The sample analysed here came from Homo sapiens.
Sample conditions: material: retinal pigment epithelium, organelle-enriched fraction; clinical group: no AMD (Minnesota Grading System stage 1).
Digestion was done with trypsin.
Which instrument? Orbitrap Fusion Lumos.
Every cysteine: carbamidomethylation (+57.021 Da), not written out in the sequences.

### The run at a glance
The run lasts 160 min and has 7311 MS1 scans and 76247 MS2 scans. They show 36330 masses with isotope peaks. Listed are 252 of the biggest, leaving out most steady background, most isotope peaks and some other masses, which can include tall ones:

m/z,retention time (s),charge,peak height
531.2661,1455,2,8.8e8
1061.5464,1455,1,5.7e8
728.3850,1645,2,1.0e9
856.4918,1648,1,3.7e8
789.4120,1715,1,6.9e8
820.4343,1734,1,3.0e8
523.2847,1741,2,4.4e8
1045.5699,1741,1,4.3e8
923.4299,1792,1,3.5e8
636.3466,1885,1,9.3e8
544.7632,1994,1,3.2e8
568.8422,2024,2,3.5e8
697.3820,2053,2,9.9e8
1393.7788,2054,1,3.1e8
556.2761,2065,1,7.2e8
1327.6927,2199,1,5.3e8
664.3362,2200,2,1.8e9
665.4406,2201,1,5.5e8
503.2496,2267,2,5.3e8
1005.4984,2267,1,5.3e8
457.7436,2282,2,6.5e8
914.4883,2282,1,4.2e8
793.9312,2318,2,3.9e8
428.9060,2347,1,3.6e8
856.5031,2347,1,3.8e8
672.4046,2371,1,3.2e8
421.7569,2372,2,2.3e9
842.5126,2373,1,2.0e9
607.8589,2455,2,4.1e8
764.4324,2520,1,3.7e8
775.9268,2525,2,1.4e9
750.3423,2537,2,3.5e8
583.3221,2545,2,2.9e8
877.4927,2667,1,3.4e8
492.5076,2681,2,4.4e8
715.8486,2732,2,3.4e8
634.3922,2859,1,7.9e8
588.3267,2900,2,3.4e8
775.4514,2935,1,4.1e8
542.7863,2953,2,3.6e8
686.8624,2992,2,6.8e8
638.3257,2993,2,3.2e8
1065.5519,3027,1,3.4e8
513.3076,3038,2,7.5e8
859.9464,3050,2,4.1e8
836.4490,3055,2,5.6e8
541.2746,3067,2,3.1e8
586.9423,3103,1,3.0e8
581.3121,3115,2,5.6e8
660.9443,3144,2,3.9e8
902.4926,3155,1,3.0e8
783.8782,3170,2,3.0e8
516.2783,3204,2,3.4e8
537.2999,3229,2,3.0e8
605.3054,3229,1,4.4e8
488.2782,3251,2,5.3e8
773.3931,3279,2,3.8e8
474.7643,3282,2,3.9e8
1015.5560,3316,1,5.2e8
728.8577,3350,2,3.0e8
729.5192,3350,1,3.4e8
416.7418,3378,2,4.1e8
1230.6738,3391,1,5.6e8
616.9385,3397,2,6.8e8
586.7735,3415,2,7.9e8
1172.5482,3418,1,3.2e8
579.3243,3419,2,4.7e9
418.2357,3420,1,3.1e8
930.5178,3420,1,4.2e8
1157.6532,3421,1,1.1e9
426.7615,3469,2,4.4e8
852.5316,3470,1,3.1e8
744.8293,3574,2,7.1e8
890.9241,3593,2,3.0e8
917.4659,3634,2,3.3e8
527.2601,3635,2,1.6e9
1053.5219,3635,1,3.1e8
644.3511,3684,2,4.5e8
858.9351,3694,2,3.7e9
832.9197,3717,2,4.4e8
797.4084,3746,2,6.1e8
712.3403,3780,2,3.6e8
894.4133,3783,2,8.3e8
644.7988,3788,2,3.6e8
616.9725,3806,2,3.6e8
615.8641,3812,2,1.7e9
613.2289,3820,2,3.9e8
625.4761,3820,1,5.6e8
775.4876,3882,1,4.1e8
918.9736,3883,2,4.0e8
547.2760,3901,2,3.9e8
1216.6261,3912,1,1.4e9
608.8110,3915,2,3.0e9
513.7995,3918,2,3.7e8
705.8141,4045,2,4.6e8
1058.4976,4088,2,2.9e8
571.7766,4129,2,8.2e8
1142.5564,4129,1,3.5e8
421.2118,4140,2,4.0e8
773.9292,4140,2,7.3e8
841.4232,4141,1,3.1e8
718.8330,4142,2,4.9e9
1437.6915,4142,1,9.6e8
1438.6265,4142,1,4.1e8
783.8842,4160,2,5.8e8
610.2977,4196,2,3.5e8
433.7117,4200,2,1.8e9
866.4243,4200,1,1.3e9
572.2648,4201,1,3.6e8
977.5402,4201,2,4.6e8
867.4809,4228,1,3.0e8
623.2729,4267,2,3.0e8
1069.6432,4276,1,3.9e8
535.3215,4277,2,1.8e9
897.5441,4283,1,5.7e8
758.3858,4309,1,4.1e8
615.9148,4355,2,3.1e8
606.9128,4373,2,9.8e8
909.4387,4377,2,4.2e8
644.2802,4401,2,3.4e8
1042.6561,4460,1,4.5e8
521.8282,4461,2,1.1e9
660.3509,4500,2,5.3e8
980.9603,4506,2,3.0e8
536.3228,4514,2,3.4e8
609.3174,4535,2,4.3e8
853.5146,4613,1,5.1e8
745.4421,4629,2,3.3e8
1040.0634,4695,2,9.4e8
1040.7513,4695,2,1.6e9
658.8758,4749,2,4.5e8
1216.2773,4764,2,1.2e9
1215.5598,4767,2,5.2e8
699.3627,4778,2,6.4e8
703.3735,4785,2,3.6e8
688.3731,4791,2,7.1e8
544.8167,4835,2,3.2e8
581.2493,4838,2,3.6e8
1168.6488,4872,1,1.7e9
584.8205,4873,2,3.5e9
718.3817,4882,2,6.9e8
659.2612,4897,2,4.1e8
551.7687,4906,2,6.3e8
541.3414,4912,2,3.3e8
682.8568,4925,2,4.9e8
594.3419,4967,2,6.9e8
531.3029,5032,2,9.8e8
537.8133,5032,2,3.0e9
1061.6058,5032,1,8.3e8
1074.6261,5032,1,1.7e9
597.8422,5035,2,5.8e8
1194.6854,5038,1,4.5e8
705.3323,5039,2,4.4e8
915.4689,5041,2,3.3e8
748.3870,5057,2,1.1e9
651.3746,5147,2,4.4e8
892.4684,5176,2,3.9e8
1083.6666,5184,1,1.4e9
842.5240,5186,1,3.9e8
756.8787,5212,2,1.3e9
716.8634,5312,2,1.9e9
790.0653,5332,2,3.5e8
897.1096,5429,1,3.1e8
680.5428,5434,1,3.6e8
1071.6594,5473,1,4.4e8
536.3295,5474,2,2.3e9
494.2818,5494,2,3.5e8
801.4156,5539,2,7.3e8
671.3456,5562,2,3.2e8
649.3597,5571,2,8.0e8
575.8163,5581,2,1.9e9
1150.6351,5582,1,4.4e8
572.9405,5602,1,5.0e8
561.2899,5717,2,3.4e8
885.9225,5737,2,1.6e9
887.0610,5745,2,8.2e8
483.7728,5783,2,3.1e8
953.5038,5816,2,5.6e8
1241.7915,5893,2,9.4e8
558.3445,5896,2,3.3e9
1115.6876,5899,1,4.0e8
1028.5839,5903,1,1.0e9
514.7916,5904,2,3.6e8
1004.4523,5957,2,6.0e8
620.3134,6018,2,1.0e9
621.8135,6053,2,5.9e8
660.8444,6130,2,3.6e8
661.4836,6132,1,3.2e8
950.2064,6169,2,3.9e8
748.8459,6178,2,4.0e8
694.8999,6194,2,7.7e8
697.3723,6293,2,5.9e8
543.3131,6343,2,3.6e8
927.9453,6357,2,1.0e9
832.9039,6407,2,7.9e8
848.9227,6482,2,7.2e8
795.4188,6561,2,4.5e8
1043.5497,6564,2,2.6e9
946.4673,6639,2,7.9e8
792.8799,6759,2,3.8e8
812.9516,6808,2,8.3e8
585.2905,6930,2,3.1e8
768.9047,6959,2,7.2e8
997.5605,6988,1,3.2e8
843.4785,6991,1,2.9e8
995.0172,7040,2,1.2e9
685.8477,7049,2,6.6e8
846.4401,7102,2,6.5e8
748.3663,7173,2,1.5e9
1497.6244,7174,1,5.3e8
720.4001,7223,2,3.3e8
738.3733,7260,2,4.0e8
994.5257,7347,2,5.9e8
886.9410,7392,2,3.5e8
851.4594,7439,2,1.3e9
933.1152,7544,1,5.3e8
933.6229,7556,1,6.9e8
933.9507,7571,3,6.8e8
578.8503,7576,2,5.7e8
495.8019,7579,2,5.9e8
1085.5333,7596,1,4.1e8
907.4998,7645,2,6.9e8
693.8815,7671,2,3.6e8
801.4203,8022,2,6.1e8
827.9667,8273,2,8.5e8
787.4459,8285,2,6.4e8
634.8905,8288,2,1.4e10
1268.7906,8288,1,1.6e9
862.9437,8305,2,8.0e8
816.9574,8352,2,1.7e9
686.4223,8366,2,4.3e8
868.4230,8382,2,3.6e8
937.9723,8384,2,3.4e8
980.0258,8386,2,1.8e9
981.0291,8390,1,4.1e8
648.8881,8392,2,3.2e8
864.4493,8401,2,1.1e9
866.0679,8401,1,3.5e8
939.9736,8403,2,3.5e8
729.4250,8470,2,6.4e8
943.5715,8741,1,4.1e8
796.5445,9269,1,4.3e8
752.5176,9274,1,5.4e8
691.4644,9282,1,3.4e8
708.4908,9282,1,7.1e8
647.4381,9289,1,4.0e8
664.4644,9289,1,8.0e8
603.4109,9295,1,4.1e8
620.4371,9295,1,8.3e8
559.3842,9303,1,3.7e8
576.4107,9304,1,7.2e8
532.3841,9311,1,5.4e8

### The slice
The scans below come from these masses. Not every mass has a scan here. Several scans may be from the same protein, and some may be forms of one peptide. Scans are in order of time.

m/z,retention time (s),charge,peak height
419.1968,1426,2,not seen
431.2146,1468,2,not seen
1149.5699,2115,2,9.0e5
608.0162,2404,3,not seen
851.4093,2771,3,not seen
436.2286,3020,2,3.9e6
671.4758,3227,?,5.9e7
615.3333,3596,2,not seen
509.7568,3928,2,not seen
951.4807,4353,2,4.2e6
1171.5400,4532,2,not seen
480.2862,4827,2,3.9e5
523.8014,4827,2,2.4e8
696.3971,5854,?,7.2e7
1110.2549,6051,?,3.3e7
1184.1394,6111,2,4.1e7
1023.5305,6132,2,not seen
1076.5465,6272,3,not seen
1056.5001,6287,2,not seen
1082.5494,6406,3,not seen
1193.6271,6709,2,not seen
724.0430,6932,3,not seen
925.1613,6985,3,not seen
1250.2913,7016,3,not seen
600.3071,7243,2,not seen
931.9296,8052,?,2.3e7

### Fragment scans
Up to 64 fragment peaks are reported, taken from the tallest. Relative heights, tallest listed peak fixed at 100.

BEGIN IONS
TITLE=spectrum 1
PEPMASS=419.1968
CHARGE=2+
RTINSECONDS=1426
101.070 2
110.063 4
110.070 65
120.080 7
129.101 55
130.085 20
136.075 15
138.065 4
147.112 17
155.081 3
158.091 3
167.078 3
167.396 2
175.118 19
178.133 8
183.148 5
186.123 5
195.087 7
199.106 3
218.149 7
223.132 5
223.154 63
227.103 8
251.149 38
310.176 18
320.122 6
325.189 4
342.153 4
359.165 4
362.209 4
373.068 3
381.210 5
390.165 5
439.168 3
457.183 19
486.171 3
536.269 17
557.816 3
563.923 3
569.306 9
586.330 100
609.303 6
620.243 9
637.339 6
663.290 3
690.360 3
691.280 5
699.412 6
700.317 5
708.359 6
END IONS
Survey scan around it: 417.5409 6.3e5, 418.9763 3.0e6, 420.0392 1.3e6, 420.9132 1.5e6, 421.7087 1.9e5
Ions assigned: 110.070 (imm(H)) | 120.080 (imm(F)) | 129.101 (y1-18) | 130.085 (y1-17) | 136.075 (imm(Y)) | 147.112 (y1) | 195.087 (b2) | 218.149 (y2) | 320.122 (int(GFD)) | 342.153 (b3) | 381.210 (y3) | 439.168 (b4-18) | 457.183 (b4) | 620.243 (b5) | 691.280 (b6) | 700.317 (y6)
Proposed peptide: HGFDYAK
ID confidence: 99%
From: Extracellular sulfatase Sulf-1 (SULF1, Q8IWU6)

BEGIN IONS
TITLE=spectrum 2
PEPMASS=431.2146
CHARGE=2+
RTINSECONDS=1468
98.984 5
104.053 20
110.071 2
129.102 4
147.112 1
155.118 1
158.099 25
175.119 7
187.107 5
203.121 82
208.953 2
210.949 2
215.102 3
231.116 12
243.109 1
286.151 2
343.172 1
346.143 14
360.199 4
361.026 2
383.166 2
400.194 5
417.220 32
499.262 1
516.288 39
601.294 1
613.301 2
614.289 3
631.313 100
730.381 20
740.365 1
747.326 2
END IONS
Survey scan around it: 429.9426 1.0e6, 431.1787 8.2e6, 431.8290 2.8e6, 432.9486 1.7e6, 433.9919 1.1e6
Ions assigned: 104.053 (imm(M)) | 175.119 (y1) | 187.107 (int(VD-28)) | 203.121 (a2) | 215.102 (int(VD)) | 231.116 (b2) | 243.109 (int(GGQ)) | 286.151 (y2-17) | 343.172 (y3-17) | 346.143 (b3) | 360.199 (y3) | 400.194 (y4-17) | 417.220 (y4) | 499.262 (y5-17) | 516.288 (y5) | 613.301 (y6-18) | 614.289 (y6-17) | 631.313 (y6) | 730.381 (y7)
Proposed peptide: MVDVGGQR
ID confidence: 99%
From: Guanine nucleotide-binding protein subunit alpha-13 (GNA13, Q14344) (or a close relative)

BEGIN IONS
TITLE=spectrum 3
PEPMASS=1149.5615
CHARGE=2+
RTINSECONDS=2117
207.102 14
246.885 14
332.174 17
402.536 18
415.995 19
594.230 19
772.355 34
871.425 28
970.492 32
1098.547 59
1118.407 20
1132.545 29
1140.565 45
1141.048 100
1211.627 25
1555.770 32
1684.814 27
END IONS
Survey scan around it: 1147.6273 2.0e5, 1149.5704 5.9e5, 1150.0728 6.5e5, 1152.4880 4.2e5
Ions assigned: 772.355 (y6) | 871.425 (y7) | 970.492 (y8) | 1098.547 (y9) | 1140.565 (p-18^2) | 1141.048 (p-17^2) | 1211.627 (y10) | 1555.770 (y13) | 1684.814 (y14)
Proposed peptide: QVEKEETNEIQVVNEEPQR
ID confidence: 90%
From: Golgi membrane protein 1 (GOLM1, Q8NBJ4)

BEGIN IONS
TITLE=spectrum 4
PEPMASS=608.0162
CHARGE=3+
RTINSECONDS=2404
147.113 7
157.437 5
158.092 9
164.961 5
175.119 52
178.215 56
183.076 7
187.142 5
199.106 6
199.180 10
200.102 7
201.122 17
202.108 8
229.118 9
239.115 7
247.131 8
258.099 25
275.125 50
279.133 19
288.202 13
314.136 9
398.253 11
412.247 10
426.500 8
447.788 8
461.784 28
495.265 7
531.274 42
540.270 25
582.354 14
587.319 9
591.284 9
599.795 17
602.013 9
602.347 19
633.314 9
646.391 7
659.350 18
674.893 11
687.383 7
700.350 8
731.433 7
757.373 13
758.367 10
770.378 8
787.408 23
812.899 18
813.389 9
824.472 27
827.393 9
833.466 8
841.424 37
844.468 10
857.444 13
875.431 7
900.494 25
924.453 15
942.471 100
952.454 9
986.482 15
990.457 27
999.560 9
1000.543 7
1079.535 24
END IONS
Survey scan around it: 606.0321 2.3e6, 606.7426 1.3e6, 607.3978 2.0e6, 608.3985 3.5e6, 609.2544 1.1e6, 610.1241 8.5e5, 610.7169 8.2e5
Ions assigned: 158.092 (y1-17) | 175.119 (y1) | 412.247 (b7^2) | 461.784 (b8^2) | 582.354 (b10^2) | 602.013 (p-18^3) | 602.347 (p-17^3) | 646.391 (b11^2) | 659.350 (y6) | 674.893 (b12^2) | 731.433 (b13^2) | 770.378 (y7-17) | 787.408 (y7) | 824.472 (b15^2) | 833.466 (y15^2) | 900.494 (y8) | 999.560 (y9)
Proposed peptide: RRPLNSVVLQQGLADR
ID confidence: 99%
From: Mitochondrial chaperone BCS1 (BCS1L, Q9Y276)

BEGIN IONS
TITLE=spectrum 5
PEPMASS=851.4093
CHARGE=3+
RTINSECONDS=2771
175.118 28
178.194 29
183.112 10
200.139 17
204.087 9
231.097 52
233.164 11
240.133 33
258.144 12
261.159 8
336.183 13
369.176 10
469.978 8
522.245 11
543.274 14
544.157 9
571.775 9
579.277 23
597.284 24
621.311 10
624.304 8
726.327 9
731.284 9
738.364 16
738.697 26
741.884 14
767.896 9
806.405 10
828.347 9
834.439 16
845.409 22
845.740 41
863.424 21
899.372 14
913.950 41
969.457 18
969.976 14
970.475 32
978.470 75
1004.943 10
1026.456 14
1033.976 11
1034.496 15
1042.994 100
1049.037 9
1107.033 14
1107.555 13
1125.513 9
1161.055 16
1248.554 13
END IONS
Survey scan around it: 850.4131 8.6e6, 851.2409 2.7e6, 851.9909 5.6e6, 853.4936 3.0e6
Ions assigned: 175.118 (y1) | 183.112 (a2) | 231.097 (int(ET)) | 240.133 (int(EK-18)) | 258.144 (int(EK)) | 336.183 (y5^2) | 522.245 (y8^2) | 571.775 (y9^2) | 579.277 (b5-18) | 597.284 (b5) | 621.311 (y10^2) | 726.327 (b6) | 738.364 (y18^3) | 738.697 (y18^3 13C) | 741.884 (y12^2) | 806.405 (y13^2) | 845.409 (p-18^3) | 845.740 (p-17^3) | 863.424 (y14^2) | 913.950 (y15^2) | 969.457 (y16-18^2) | 978.470 (y16^2) | 1026.456 (y8-17) | 1033.976 (y17-18^2) | 1042.994 (y17^2) | 1107.033 (y18^2) | 1125.513 (y9-17)
Proposed peptide: [-17.0265]-QVEKEETNEIQVVNEEPQRDR
ID confidence: 99%
From: Golgi membrane protein 1 (GOLM1, Q8NBJ4)

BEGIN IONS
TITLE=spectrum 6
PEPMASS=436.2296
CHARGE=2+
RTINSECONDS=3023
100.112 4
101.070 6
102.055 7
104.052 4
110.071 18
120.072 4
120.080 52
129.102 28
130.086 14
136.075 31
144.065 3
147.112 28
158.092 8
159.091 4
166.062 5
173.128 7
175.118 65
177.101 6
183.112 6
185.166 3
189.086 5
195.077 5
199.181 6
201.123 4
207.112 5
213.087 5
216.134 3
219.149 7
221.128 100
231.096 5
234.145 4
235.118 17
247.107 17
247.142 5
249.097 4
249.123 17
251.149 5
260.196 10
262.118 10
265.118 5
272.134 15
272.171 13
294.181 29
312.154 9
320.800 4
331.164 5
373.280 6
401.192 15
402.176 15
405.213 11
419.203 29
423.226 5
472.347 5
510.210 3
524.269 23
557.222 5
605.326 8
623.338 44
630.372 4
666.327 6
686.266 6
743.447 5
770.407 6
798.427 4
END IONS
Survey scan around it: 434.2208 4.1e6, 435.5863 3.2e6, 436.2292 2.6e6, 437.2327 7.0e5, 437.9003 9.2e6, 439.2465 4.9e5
Ions assigned: 102.055 (imm(E)) | 120.080 (imm(F)) | 129.102 (y1-18) | 130.086 (y1-17) | 147.112 (y1) | 173.128 (int(VT-28)) | 183.112 (int(VT-18)) | 201.123 (int(VT)) | 213.087 (int(TE-18)) | 219.149 (int(FV-28)) | 221.128 (a2) | 231.096 (int(TE)) | 247.142 (int(FV)) | 249.123 (b2) | 294.181 (y2) | 405.213 (y3-18) | 423.226 (y3) | 524.269 (y4) | 605.326 (y5-18) | 623.338 (y5) | 770.407 (y6)
Proposed peptide: TFVTEFK
ID confidence: 99%
From: Protein HEG homolog 1 (HEG1, Q9ULI3)

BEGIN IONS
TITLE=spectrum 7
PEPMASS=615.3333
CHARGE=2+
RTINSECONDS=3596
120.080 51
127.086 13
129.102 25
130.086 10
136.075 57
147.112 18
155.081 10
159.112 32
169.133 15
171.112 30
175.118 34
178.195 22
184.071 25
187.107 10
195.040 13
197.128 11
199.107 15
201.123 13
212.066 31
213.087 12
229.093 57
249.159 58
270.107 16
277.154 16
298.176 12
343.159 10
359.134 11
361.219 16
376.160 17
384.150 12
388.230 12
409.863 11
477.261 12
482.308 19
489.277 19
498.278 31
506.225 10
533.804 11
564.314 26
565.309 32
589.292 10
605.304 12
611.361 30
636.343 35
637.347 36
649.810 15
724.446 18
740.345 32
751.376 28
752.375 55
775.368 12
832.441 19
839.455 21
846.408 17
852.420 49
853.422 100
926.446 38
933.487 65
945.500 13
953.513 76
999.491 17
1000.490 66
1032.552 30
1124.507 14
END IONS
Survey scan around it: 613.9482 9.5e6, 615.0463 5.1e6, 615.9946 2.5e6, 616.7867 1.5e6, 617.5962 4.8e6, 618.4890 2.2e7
Ions assigned: 136.075 (imm(Y)) | 175.118 (y1) | 249.159 (a2) | 277.154 (b2) | 343.159 (int(LND)) | 361.219 (y3) | 477.261 (y8^2) | 498.278 (y4) | 506.225 (b4) | 533.804 (y9^2) | 611.361 (y5) | 724.446 (y6) | 852.420 (b7-17) | 953.513 (y8)
Proposed peptide: YLNDLIHSVR
ID confidence: 99%
From: A-kinase anchor protein 10, mitochondrial (AKAP10, O43572)
Probable second peptide in the scan: NNFTDFTNVR (2+, m/z 614.29): 229.093 (b2) | 376.160 (b3) | 388.230 (y3) | 489.277 (y4) | 636.343 (y5) | 751.376 (y6) | 999.491 (y8)

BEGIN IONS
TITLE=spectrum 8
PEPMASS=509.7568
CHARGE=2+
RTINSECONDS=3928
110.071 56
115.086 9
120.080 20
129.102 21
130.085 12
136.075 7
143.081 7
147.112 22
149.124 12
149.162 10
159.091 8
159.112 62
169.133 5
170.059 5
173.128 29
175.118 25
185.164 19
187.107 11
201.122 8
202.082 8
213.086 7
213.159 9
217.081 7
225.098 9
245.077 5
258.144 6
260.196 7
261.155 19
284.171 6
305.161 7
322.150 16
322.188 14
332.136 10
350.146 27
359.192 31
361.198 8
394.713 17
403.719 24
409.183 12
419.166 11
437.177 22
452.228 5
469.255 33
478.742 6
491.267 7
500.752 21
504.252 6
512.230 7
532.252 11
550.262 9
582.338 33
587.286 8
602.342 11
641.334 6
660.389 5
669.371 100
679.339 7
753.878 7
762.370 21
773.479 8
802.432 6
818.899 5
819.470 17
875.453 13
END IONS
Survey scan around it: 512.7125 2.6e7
Ions assigned: 110.071 (imm(H)) | 120.080 (imm(F)) | 173.128 (int(SL-28)) | 175.118 (y1) | 201.122 (int(SL)) | 213.086 (b2) | 225.098 (int(HS)) | 305.161 (y2-17) | 322.150 (a3) | 322.188 (y2) | 332.136 (b3-18) | 350.146 (b3) | 394.713 (y6-18^2) | 403.719 (y6^2) | 409.183 (a4) | 419.166 (b4-18) | 437.177 (b4) | 452.228 (y3-17) | 469.255 (y3) | 500.752 (p-18^2) | 532.252 (b5-18) | 550.262 (b5) | 582.338 (y4) | 669.371 (y5)
Proposed peptide: [-18.0106]-ETHSLFFR
ID confidence: 75%
From: Dolichyl-diphosphooligosaccharide--protein glycosyltransferase 48 kDa subunit (DDOST, P39656), if the peptide is right

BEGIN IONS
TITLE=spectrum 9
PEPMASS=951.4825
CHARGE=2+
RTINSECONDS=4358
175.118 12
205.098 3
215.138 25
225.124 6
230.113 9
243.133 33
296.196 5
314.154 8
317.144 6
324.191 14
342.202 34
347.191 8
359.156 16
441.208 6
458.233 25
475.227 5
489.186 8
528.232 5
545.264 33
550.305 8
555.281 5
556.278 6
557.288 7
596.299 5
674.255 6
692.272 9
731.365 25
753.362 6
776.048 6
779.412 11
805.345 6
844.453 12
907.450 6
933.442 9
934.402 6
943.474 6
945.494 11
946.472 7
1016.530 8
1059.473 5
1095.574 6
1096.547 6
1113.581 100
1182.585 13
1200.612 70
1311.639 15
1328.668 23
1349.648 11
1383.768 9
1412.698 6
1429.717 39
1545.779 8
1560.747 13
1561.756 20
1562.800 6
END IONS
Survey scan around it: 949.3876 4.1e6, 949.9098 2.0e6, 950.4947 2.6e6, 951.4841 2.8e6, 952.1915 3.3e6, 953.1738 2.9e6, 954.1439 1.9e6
Ions assigned: 324.191 (b3-18) | 342.202 (b3) | 1095.574 (b9) | 1182.585 (b10) | 1311.639 (b11) | 1412.698 (b12) | 1429.717 (y12) | 1560.747 (y13) | 1561.756 (y13 13C)
Proposed peptide: ILDMESRHISETETLK
ID confidence: 75%
From: A-kinase anchor protein 9 (AKAP9, Q99996), if the peptide is right

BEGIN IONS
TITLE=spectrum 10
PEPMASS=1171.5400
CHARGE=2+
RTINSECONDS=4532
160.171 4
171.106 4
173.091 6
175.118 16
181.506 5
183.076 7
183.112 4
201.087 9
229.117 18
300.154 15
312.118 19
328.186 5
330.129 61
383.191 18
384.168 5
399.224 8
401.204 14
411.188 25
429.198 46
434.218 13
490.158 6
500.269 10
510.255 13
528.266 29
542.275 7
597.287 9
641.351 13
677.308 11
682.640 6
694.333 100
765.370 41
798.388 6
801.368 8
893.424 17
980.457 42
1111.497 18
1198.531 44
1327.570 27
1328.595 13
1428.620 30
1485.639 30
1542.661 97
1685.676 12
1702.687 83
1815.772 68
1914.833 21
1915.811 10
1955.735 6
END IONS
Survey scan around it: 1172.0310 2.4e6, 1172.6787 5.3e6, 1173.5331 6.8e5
Ions assigned: 175.118 (y1) | 183.112 (b2-18) | 677.308 (y5-17) | 694.333 (y5) | 1198.531 (y9) | 1327.570 (y10) | 1428.620 (y11) | 1542.661 (y12)
Proposed peptide: SINNLEKNTEMCNVMM[+15.9949]QLR isolated at M+1
ID confidence: 55%
Lower-ranked matches: SINNLEKNTEMCNVM[+15.9949]MQLR isolated at M+1 - 35%
The peaks do not settle the modification site.
From: SWI/SNF-related matrix-associated actin-dependent regulator of chromatin subfamily A containing DEAD/H box 1 (SMARCAD1, Q9H4L7)

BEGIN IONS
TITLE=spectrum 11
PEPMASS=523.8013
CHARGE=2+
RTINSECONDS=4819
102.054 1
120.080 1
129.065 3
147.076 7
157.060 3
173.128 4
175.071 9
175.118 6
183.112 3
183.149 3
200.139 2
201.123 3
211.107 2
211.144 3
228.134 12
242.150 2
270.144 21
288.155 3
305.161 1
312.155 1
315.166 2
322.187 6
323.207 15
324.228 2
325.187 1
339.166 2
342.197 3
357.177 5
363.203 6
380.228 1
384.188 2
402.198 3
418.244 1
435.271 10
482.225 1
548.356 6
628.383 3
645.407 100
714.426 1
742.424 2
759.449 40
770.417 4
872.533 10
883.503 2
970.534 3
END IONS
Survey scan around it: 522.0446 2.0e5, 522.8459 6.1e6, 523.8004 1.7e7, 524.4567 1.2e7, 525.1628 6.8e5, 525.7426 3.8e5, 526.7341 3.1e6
Ions assigned: 120.080 (imm(F)) | 147.076 (a2) | 157.060 (b2-18) | 173.128 (int(SL-28)) | 175.071 (b2) | 175.118 (y1) | 183.112 (int(SL-18)) | 183.149 (int(PI-28)) | 200.139 (int(LN-28)) | 201.123 (int(SL)) | 211.144 (int(PI)) | 228.134 (int(LN)) | 270.144 (b3-18) | 288.155 (b3) | 305.161 (y2-17) | 315.166 (int(SLN)) | 322.187 (y2) | 323.207 (y5^2) | 324.228 (int(PIL)) | 325.187 (int(LNP)) | 380.228 (y6^2) | 384.188 (b4-18) | 402.198 (b4) | 418.244 (y3-17) | 435.271 (y3) | 482.225 (b5-17) | 548.356 (y4) | 628.383 (y5-17) | 645.407 (y5) | 742.424 (y6-17) | 759.449 (y6) | 872.533 (y7)
Proposed peptide: SSLNPILFR
ID confidence: 99%
From: Dolichyl-diphosphooligosaccharide--protein glycosyltransferase 48 kDa subunit (DDOST, P39656)

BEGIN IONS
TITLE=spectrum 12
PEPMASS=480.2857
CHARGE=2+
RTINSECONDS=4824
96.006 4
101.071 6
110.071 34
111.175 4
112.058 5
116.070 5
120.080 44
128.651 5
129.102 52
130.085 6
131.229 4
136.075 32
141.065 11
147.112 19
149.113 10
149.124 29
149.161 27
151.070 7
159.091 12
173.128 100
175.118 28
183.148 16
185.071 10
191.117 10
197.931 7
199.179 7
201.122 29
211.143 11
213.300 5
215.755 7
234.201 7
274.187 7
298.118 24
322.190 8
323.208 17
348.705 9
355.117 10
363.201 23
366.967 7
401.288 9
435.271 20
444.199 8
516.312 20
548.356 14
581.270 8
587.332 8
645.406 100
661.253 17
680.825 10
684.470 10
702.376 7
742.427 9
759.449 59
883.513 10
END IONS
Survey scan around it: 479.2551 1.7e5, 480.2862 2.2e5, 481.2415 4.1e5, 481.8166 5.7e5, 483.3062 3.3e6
Against scan 11, this peptide measures about 87.03 Da lighter. The two peak together, so the shorter may have broken off the longer in the ion source. Shared peaks include that scan's y1, y2, y3, y4, y5, y5^2 and y6. Moved by the same mass: scan 11's b3 to 201.122 (b2 here).
Ions assigned: 120.080 (imm(F)) | 173.128 (a2) | 175.118 (y1) | 183.148 (int(PI-28)) | 201.122 (b2) | 211.143 (int(PI)) | 322.190 (y2) | 323.208 (y5^2) | 435.271 (y3) | 548.356 (y4) | 645.406 (y5) | 742.427 (y6-17) | 759.449 (y6)
Proposed peptide: SLNPILFR
ID confidence: 99%
From: Dolichyl-diphosphooligosaccharide--protein glycosyltransferase 48 kDa subunit (DDOST, P39656)

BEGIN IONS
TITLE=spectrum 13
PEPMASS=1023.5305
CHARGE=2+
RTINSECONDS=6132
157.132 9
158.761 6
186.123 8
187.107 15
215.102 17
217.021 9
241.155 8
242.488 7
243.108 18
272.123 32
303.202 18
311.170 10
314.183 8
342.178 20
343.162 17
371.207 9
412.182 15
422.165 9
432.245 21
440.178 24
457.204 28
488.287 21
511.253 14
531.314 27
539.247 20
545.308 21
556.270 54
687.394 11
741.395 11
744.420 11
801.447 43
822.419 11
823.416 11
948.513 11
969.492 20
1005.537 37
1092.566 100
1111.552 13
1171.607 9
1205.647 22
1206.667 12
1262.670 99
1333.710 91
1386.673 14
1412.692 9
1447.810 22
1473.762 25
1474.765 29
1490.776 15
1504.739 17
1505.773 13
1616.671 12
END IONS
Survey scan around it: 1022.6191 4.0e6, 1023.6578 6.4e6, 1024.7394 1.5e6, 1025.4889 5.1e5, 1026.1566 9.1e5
Ions assigned: 187.107 (a2) | 215.102 (b2) | 272.123 (b3) | 303.202 (y3) | 343.162 (b4) | 432.245 (y4) | 440.178 (b5-18) | 531.314 (y5) | 539.247 (b6-18) | 687.394 (y7) | 744.420 (y8) | 801.447 (y9) | 823.416 (b9-18) | 948.513 (y10) | 1005.537 (y11) | 1092.566 (y12) | 1205.647 (y13) | 1262.670 (y14) | 1333.710 (y15)
Proposed peptide: DVGAN[+0.9840]VRAGISGFGGGVVEGVK
ID confidence: 85%
Lower-ranked matches: DVGANVRAGISGFGGGVVEGVK isolated at M+1 - 5%
A deamidated peptide is hard to tell from a heavier isotope of the unmodified one.
From: Transmembrane and coiled-coil domains protein 2 (TMCC2, O75069)

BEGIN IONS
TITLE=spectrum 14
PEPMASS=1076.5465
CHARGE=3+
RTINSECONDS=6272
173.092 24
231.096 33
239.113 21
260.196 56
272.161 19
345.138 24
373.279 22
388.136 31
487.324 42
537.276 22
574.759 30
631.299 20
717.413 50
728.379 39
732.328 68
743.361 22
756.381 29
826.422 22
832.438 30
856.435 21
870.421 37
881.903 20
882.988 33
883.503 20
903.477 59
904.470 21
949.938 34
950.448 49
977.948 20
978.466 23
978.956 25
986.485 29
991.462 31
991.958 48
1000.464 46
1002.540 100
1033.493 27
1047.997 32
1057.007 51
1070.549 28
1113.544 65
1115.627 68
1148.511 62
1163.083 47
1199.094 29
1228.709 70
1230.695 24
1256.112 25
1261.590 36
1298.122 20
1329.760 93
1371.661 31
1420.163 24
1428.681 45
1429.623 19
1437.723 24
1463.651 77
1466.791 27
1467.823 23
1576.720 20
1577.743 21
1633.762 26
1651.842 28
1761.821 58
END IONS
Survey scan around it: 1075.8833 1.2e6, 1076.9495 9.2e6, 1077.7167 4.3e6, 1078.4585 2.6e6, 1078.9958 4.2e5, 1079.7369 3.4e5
Ions assigned: 173.092 (b2) | 231.096 (int(TE)) | 239.113 (int(HT)) | 260.196 (y2) | 272.161 (b3) | 345.138 (int(TEN)) | 373.279 (y3) | 487.324 (y4) | 574.759 (b10^2) | 631.299 (b11^2) | 717.413 (y6) | 728.379 (a7) | 732.328 (b13^2) | 756.381 (b7) | 832.438 (y7) | 870.421 (b8) | 882.988 (y16^2) | 903.477 (y8) | 949.938 (b17^2) | 950.448 (b17^2 13C) | 991.462 (b18-18^2) | 991.958 (b18-17^2) | 1000.464 (b18^2) | 1002.540 (y9) | 1033.493 (b9) | 1047.997 (b19-18^2) | 1057.007 (b19^2) | 1070.549 (p-18^3) | 1113.544 (b20^2) | 1115.627 (y10) | 1148.511 (b10) | 1163.083 (b21^2) | 1228.709 (y11) | 1256.112 (b23^2) | 1261.590 (b11) | 1298.122 (b24-17^2) | 1329.760 (y12) | 1463.651 (b13) | 1576.720 (b14) | 1633.762 (b15) | 1761.821 (b16)
Proposed peptide: TAVID[-18.0106]HHNYDISDLGQHTLIVADTENLLK
ID confidence: 85%
From: Dolichyl-diphosphooligosaccharide--protein glycosyltransferase 48 kDa subunit (DDOST, P39656)

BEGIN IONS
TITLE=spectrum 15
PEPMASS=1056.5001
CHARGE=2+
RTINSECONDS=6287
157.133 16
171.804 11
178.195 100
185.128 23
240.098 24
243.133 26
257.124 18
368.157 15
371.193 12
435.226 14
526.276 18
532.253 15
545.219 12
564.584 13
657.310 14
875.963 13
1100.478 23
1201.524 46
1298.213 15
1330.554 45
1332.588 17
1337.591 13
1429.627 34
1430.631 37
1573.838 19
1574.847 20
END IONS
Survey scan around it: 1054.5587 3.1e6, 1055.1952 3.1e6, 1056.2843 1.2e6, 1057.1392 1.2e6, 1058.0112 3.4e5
Ions assigned: 157.133 (a2) | 185.128 (b2) | 371.193 (int(LEQ)) | 526.276 (y4) | 657.310 (y5) | 1100.478 (y9) | 1201.524 (y10) | 1330.554 (y11) | 1429.627 (y12) | 1430.631 (y12 13C)
Proposed peptide: LALEQQVETANEEMTFMK
ID confidence: 90%
From: A-kinase anchor protein 9 (AKAP9, Q99996)

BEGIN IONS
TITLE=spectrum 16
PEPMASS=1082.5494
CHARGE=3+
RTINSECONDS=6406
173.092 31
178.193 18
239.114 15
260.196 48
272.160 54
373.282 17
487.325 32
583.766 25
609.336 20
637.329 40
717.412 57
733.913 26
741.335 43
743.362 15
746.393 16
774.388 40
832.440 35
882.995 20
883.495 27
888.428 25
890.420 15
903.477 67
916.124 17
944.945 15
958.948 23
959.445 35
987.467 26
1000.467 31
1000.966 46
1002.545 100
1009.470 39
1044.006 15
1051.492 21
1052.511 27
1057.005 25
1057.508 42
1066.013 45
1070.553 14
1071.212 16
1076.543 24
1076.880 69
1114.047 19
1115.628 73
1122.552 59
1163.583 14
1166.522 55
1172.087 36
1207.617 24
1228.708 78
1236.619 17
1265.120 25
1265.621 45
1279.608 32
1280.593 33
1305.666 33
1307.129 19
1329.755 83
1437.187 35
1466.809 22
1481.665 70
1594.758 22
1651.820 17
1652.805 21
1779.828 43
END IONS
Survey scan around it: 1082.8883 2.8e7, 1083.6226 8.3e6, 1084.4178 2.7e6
Against scan 14, this peptide measures about 18.01 Da heavier. Recurring here: that scan's y6, y7, y8, y9, y10, y11, y12 and y16^2. Moved by the same mass, divided by the ion's charge: scan 14's b7 to 774.388, b8 to 888.428, b9 to 1051.492, b10 to 1166.522, b10^2 to 583.766.
Ions assigned: 173.092 (b2) | 239.114 (int(HT)) | 260.196 (y2) | 272.160 (b3) | 373.282 (y3) | 487.325 (y4) | 583.766 (b10^2) | 609.336 (a6) | 637.329 (b6) | 717.412 (y6) | 733.913 (y13^2) | 741.335 (b13^2) | 746.393 (a7) | 774.388 (b7) | 832.440 (y7) | 882.995 (y16^2) | 883.495 (y16^2 13C) | 888.428 (b8) | 890.420 (b16^2) | 903.477 (y8) | 958.948 (b17^2) | 959.445 (b17^2 13C) | 1000.467 (b18-18^2) | 1000.966 (b18-17^2) | 1002.545 (y9) | 1009.470 (b18^2) | 1051.492 (b9) | 1057.005 (b19-18^2) | 1057.508 (b19-17^2) | 1066.013 (b19^2) | 1076.543 (p-18^3) | 1076.880 (p-17^3) | 1114.047 (b20-17^2) | 1115.628 (y10) | 1122.552 (b20^2) | 1163.583 (b21-17^2) | 1166.522 (b10) | 1172.087 (b21^2) | 1207.617 (b22^2) | 1228.708 (y11) | 1265.120 (b23^2) | 1265.621 (b23^2 13C) | 1279.608 (b11) | 1307.129 (b24-17^2) | 1329.755 (y12) | 1437.187 (b26^2) | 1466.809 (y13) | 1481.665 (b13) | 1594.758 (b14) | 1779.828 (b16)
Proposed peptide: TAVIDHHNYDISDLGQHTLIVADTENLLK
ID confidence: 99%
From: Dolichyl-diphosphooligosaccharide--protein glycosyltransferase 48 kDa subunit (DDOST, P39656)

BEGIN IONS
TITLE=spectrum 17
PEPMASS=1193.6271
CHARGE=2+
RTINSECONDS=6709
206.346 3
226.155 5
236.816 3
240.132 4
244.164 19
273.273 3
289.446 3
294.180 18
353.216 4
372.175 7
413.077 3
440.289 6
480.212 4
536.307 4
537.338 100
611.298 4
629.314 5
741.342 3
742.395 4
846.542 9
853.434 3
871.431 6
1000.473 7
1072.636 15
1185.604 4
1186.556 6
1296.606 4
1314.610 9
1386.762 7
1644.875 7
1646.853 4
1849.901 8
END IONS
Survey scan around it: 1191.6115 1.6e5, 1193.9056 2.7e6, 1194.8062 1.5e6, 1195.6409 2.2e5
Ions assigned: 226.155 (y2-18) | 240.132 (b2-18) | 244.164 (y2) | 294.180 (int(VPP)) | 372.175 (int(EEL)) | 440.289 (y4) | 536.307 (int(PEPLV)) | 537.338 (y5) | 611.298 (b5-18) | 629.314 (b5) | 742.395 (b6) | 846.542 (y8) | 853.434 (b7-18) | 871.431 (b7) | 1000.473 (b8) | 1072.636 (y10) | 1186.556 (b9) | 1296.606 (b10-18) | 1314.610 (b10) | 1386.762 (y12) | 1644.875 (y14) | 1849.901 (b15)
Proposed peptide: EKEELIEEWQPEPLVPPVPK
ID confidence: 99%
From: Serine palmitoyltransferase 1 (SPTLC1, O15269)

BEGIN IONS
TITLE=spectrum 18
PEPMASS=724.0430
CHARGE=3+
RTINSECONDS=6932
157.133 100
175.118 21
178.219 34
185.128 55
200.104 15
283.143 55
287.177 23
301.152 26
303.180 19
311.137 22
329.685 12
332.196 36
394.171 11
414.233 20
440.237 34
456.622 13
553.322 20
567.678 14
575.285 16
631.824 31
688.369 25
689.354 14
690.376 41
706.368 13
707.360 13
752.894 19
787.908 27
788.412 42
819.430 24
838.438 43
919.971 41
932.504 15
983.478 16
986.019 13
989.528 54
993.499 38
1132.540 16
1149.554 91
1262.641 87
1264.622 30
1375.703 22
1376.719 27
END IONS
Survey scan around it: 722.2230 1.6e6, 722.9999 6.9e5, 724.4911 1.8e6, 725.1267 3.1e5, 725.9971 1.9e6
Ions assigned: 157.133 (a2) | 175.118 (y1) | 185.128 (b2) | 200.104 (int(AQ)) | 283.143 (int(FY-28)) | 301.152 (int(TAQ)) | 303.180 (y2) | 311.137 (int(FY)) | 332.196 (b3) | 414.233 (int(TAQI)) | 440.237 (y3) | 553.322 (y4) | 575.285 (y9^2) | 631.824 (y10^2) | 688.369 (y11^2) | 690.376 (y5) | 787.908 (y13^2) | 788.412 (y13^2 13C) | 819.430 (y6) | 838.438 (y14^2) | 919.971 (y15^2) | 932.504 (y7) | 989.528 (y8) | 993.499 (y16^2) | 1132.540 (y9-17) | 1149.554 (y9) | 1262.641 (y10) | 1375.703 (y11)
Proposed peptide: ALFYTAQIICGLEHLHQR
ID confidence: 99%
From: Rhodopsin kinase GRK1 (GRK1, Q15835)

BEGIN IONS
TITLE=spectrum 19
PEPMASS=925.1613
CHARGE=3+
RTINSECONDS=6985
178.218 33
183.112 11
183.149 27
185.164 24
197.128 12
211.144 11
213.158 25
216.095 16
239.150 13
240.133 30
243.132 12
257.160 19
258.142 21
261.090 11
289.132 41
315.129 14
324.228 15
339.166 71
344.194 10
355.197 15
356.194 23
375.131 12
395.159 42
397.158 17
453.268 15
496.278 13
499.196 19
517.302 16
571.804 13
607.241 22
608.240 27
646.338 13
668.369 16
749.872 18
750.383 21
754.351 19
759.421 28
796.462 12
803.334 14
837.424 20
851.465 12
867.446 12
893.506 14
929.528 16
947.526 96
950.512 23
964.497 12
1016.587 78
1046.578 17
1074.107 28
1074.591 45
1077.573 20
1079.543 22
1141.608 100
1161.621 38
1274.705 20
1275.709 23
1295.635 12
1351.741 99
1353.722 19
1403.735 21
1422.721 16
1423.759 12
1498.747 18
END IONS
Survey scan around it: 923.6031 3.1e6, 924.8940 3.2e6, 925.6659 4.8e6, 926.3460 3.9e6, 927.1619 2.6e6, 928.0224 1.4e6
Ions assigned: 183.112 (a2) | 257.160 (y2-18) | 258.142 (y2-17) | 324.228 (int(PLL)) | 339.166 (b3) | 344.194 (int(SQK)) | 453.268 (int(PLLE)) | 496.278 (int(PDAVL)) | 499.196 (b4) | 517.302 (y4) | 646.338 (y5) | 759.421 (y6) | 837.424 (b7) | 929.528 (y8) | 950.512 (b8) | 1074.107 (y19^2) | 1079.543 (b9) | 1141.608 (y10) | 1351.741 (y12) | 1422.721 (b12)
Proposed peptide: [-17.0265]-QVQCKPLLESQKPLPDAVLEELQK
ID confidence: 99%
From: Superkiller complex protein 3 (SKIC3, Q6PGP7)

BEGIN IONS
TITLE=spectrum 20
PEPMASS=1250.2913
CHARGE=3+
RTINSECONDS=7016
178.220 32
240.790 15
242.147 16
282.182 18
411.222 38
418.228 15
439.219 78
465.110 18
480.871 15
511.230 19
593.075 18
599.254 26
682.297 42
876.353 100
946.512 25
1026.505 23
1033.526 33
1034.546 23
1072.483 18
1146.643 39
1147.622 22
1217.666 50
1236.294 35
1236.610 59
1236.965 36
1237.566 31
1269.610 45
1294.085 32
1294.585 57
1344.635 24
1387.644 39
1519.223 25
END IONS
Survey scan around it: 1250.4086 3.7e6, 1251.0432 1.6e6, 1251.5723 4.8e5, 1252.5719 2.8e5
Ions assigned: 418.228 (y4) | 946.512 (y10) | 1026.505 (b10) | 1146.643 (y12) | 1217.666 (y13) | 1269.610 (b12)
Proposed peptide: FGSADNIAHLKDPLEDGPPEEAARALSGSATLVSSPK isolated at M+1
ID confidence: 55%
From: Transmembrane and coiled-coil domains protein 2 (TMCC2, O75069), if the peptide is right

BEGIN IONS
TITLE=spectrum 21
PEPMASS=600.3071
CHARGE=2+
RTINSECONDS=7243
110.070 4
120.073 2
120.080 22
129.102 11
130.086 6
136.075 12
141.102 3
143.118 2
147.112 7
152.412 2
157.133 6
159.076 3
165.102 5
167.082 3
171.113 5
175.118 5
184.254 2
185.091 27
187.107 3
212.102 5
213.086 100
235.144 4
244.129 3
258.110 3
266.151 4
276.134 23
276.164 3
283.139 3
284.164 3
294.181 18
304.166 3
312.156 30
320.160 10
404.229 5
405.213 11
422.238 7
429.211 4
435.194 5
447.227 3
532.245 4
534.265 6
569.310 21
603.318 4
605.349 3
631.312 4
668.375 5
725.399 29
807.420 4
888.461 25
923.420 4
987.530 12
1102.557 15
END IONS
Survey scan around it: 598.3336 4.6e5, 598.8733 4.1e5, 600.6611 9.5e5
Ions assigned: 120.080 (imm(F)) | 129.102 (y1-18) | 130.086 (y1-17) | 136.075 (imm(Y)) | 147.112 (y1) | 185.091 (a2) | 213.086 (b2) | 276.134 (int(FQ)) | 284.164 (a3) | 294.181 (y2) | 304.166 (int(GVF)) | 312.156 (b3) | 320.160 (int(VYG)) | 404.229 (y3-18) | 405.213 (y3-17) | 422.238 (y3) | 532.245 (b5) | 569.310 (y4) | 603.318 (a6) | 631.312 (b6) | 668.375 (y5) | 725.399 (y6) | 888.461 (y7) | 987.530 (y8) | 1102.557 (y9)
Proposed peptide: PDVYGVFQFK
ID confidence: 99%
From: Dolichyl-diphosphooligosaccharide--protein glycosyltransferase 48 kDa subunit (DDOST, P39656)

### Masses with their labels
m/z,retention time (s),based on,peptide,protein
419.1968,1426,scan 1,HGFDYAK,SULF1
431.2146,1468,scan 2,MVDVGGQR,GNA13 (or a close relative)
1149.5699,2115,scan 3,QVEKEETNEIQVVNEEPQR,GOLM1
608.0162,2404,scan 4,RRPLNSVVLQQGLADR,BCS1L
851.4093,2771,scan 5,[-17.0265]-QVEKEETNEIQVVNEEPQRDR,GOLM1
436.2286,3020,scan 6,TFVTEFK,HEG1
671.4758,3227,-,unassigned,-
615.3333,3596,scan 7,YLNDLIHSVR,AKAP10
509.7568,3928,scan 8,[-18.0106]-ETHSLFFR (uncertain),"DDOST, if the peptide is right"
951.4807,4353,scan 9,ILDMESRHISETETLK (uncertain),"AKAP9, if the peptide is right"
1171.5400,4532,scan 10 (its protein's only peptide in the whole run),SINNLEKNTEMCNVMM[+15.9949]QLR isolated at M+1 (site uncertain),SMARCAD1 (rests on one peptide)
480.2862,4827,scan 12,SLNPILFR,DDOST
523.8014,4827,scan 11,SSLNPILFR,DDOST
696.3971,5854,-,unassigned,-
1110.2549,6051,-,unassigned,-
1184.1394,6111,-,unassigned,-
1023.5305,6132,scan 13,DVGAN[+0.9840]VRAGISGFGGGVVEGVK,TMCC2
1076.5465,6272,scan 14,TAVID[-18.0106]HHNYDISDLGQHTLIVADTENLLK,DDOST
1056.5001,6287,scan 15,LALEQQVETANEEMTFMK,AKAP9
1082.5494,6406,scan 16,TAVIDHHNYDISDLGQHTLIVADTENLLK,DDOST
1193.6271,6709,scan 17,EKEELIEEWQPEPLVPPVPK,SPTLC1
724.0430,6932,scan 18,ALFYTAQIICGLEHLHQR,GRK1
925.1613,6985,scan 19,[-17.0265]-QVQCKPLLESQKPLPDAVLEELQK,SKIC3
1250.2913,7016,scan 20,FGSADNIAHLKDPLEDGPPEEAARALSGSATLVSSPK isolated at M+1 (uncertain),"TMCC2, if the peptide is right"
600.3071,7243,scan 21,PDVYGVFQFK,DDOST
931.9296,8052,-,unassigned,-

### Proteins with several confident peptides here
- Scans 3 and 5: 2 peptides of Golgi membrane protein 1 (GOLM1, Q8NBJ4). These scans cover residues 249-269 of its 401 residues.
- Scans 11, 12, 14, 16 and 21: 4 peptides of Dolichyl-diphosphooligosaccharide--protein glycosyltransferase 48 kDa subunit (DDOST, P39656). These scans cover residues 154-182, 190-198 and 382-391 of its 456 residues. Scan 8 may belong here too.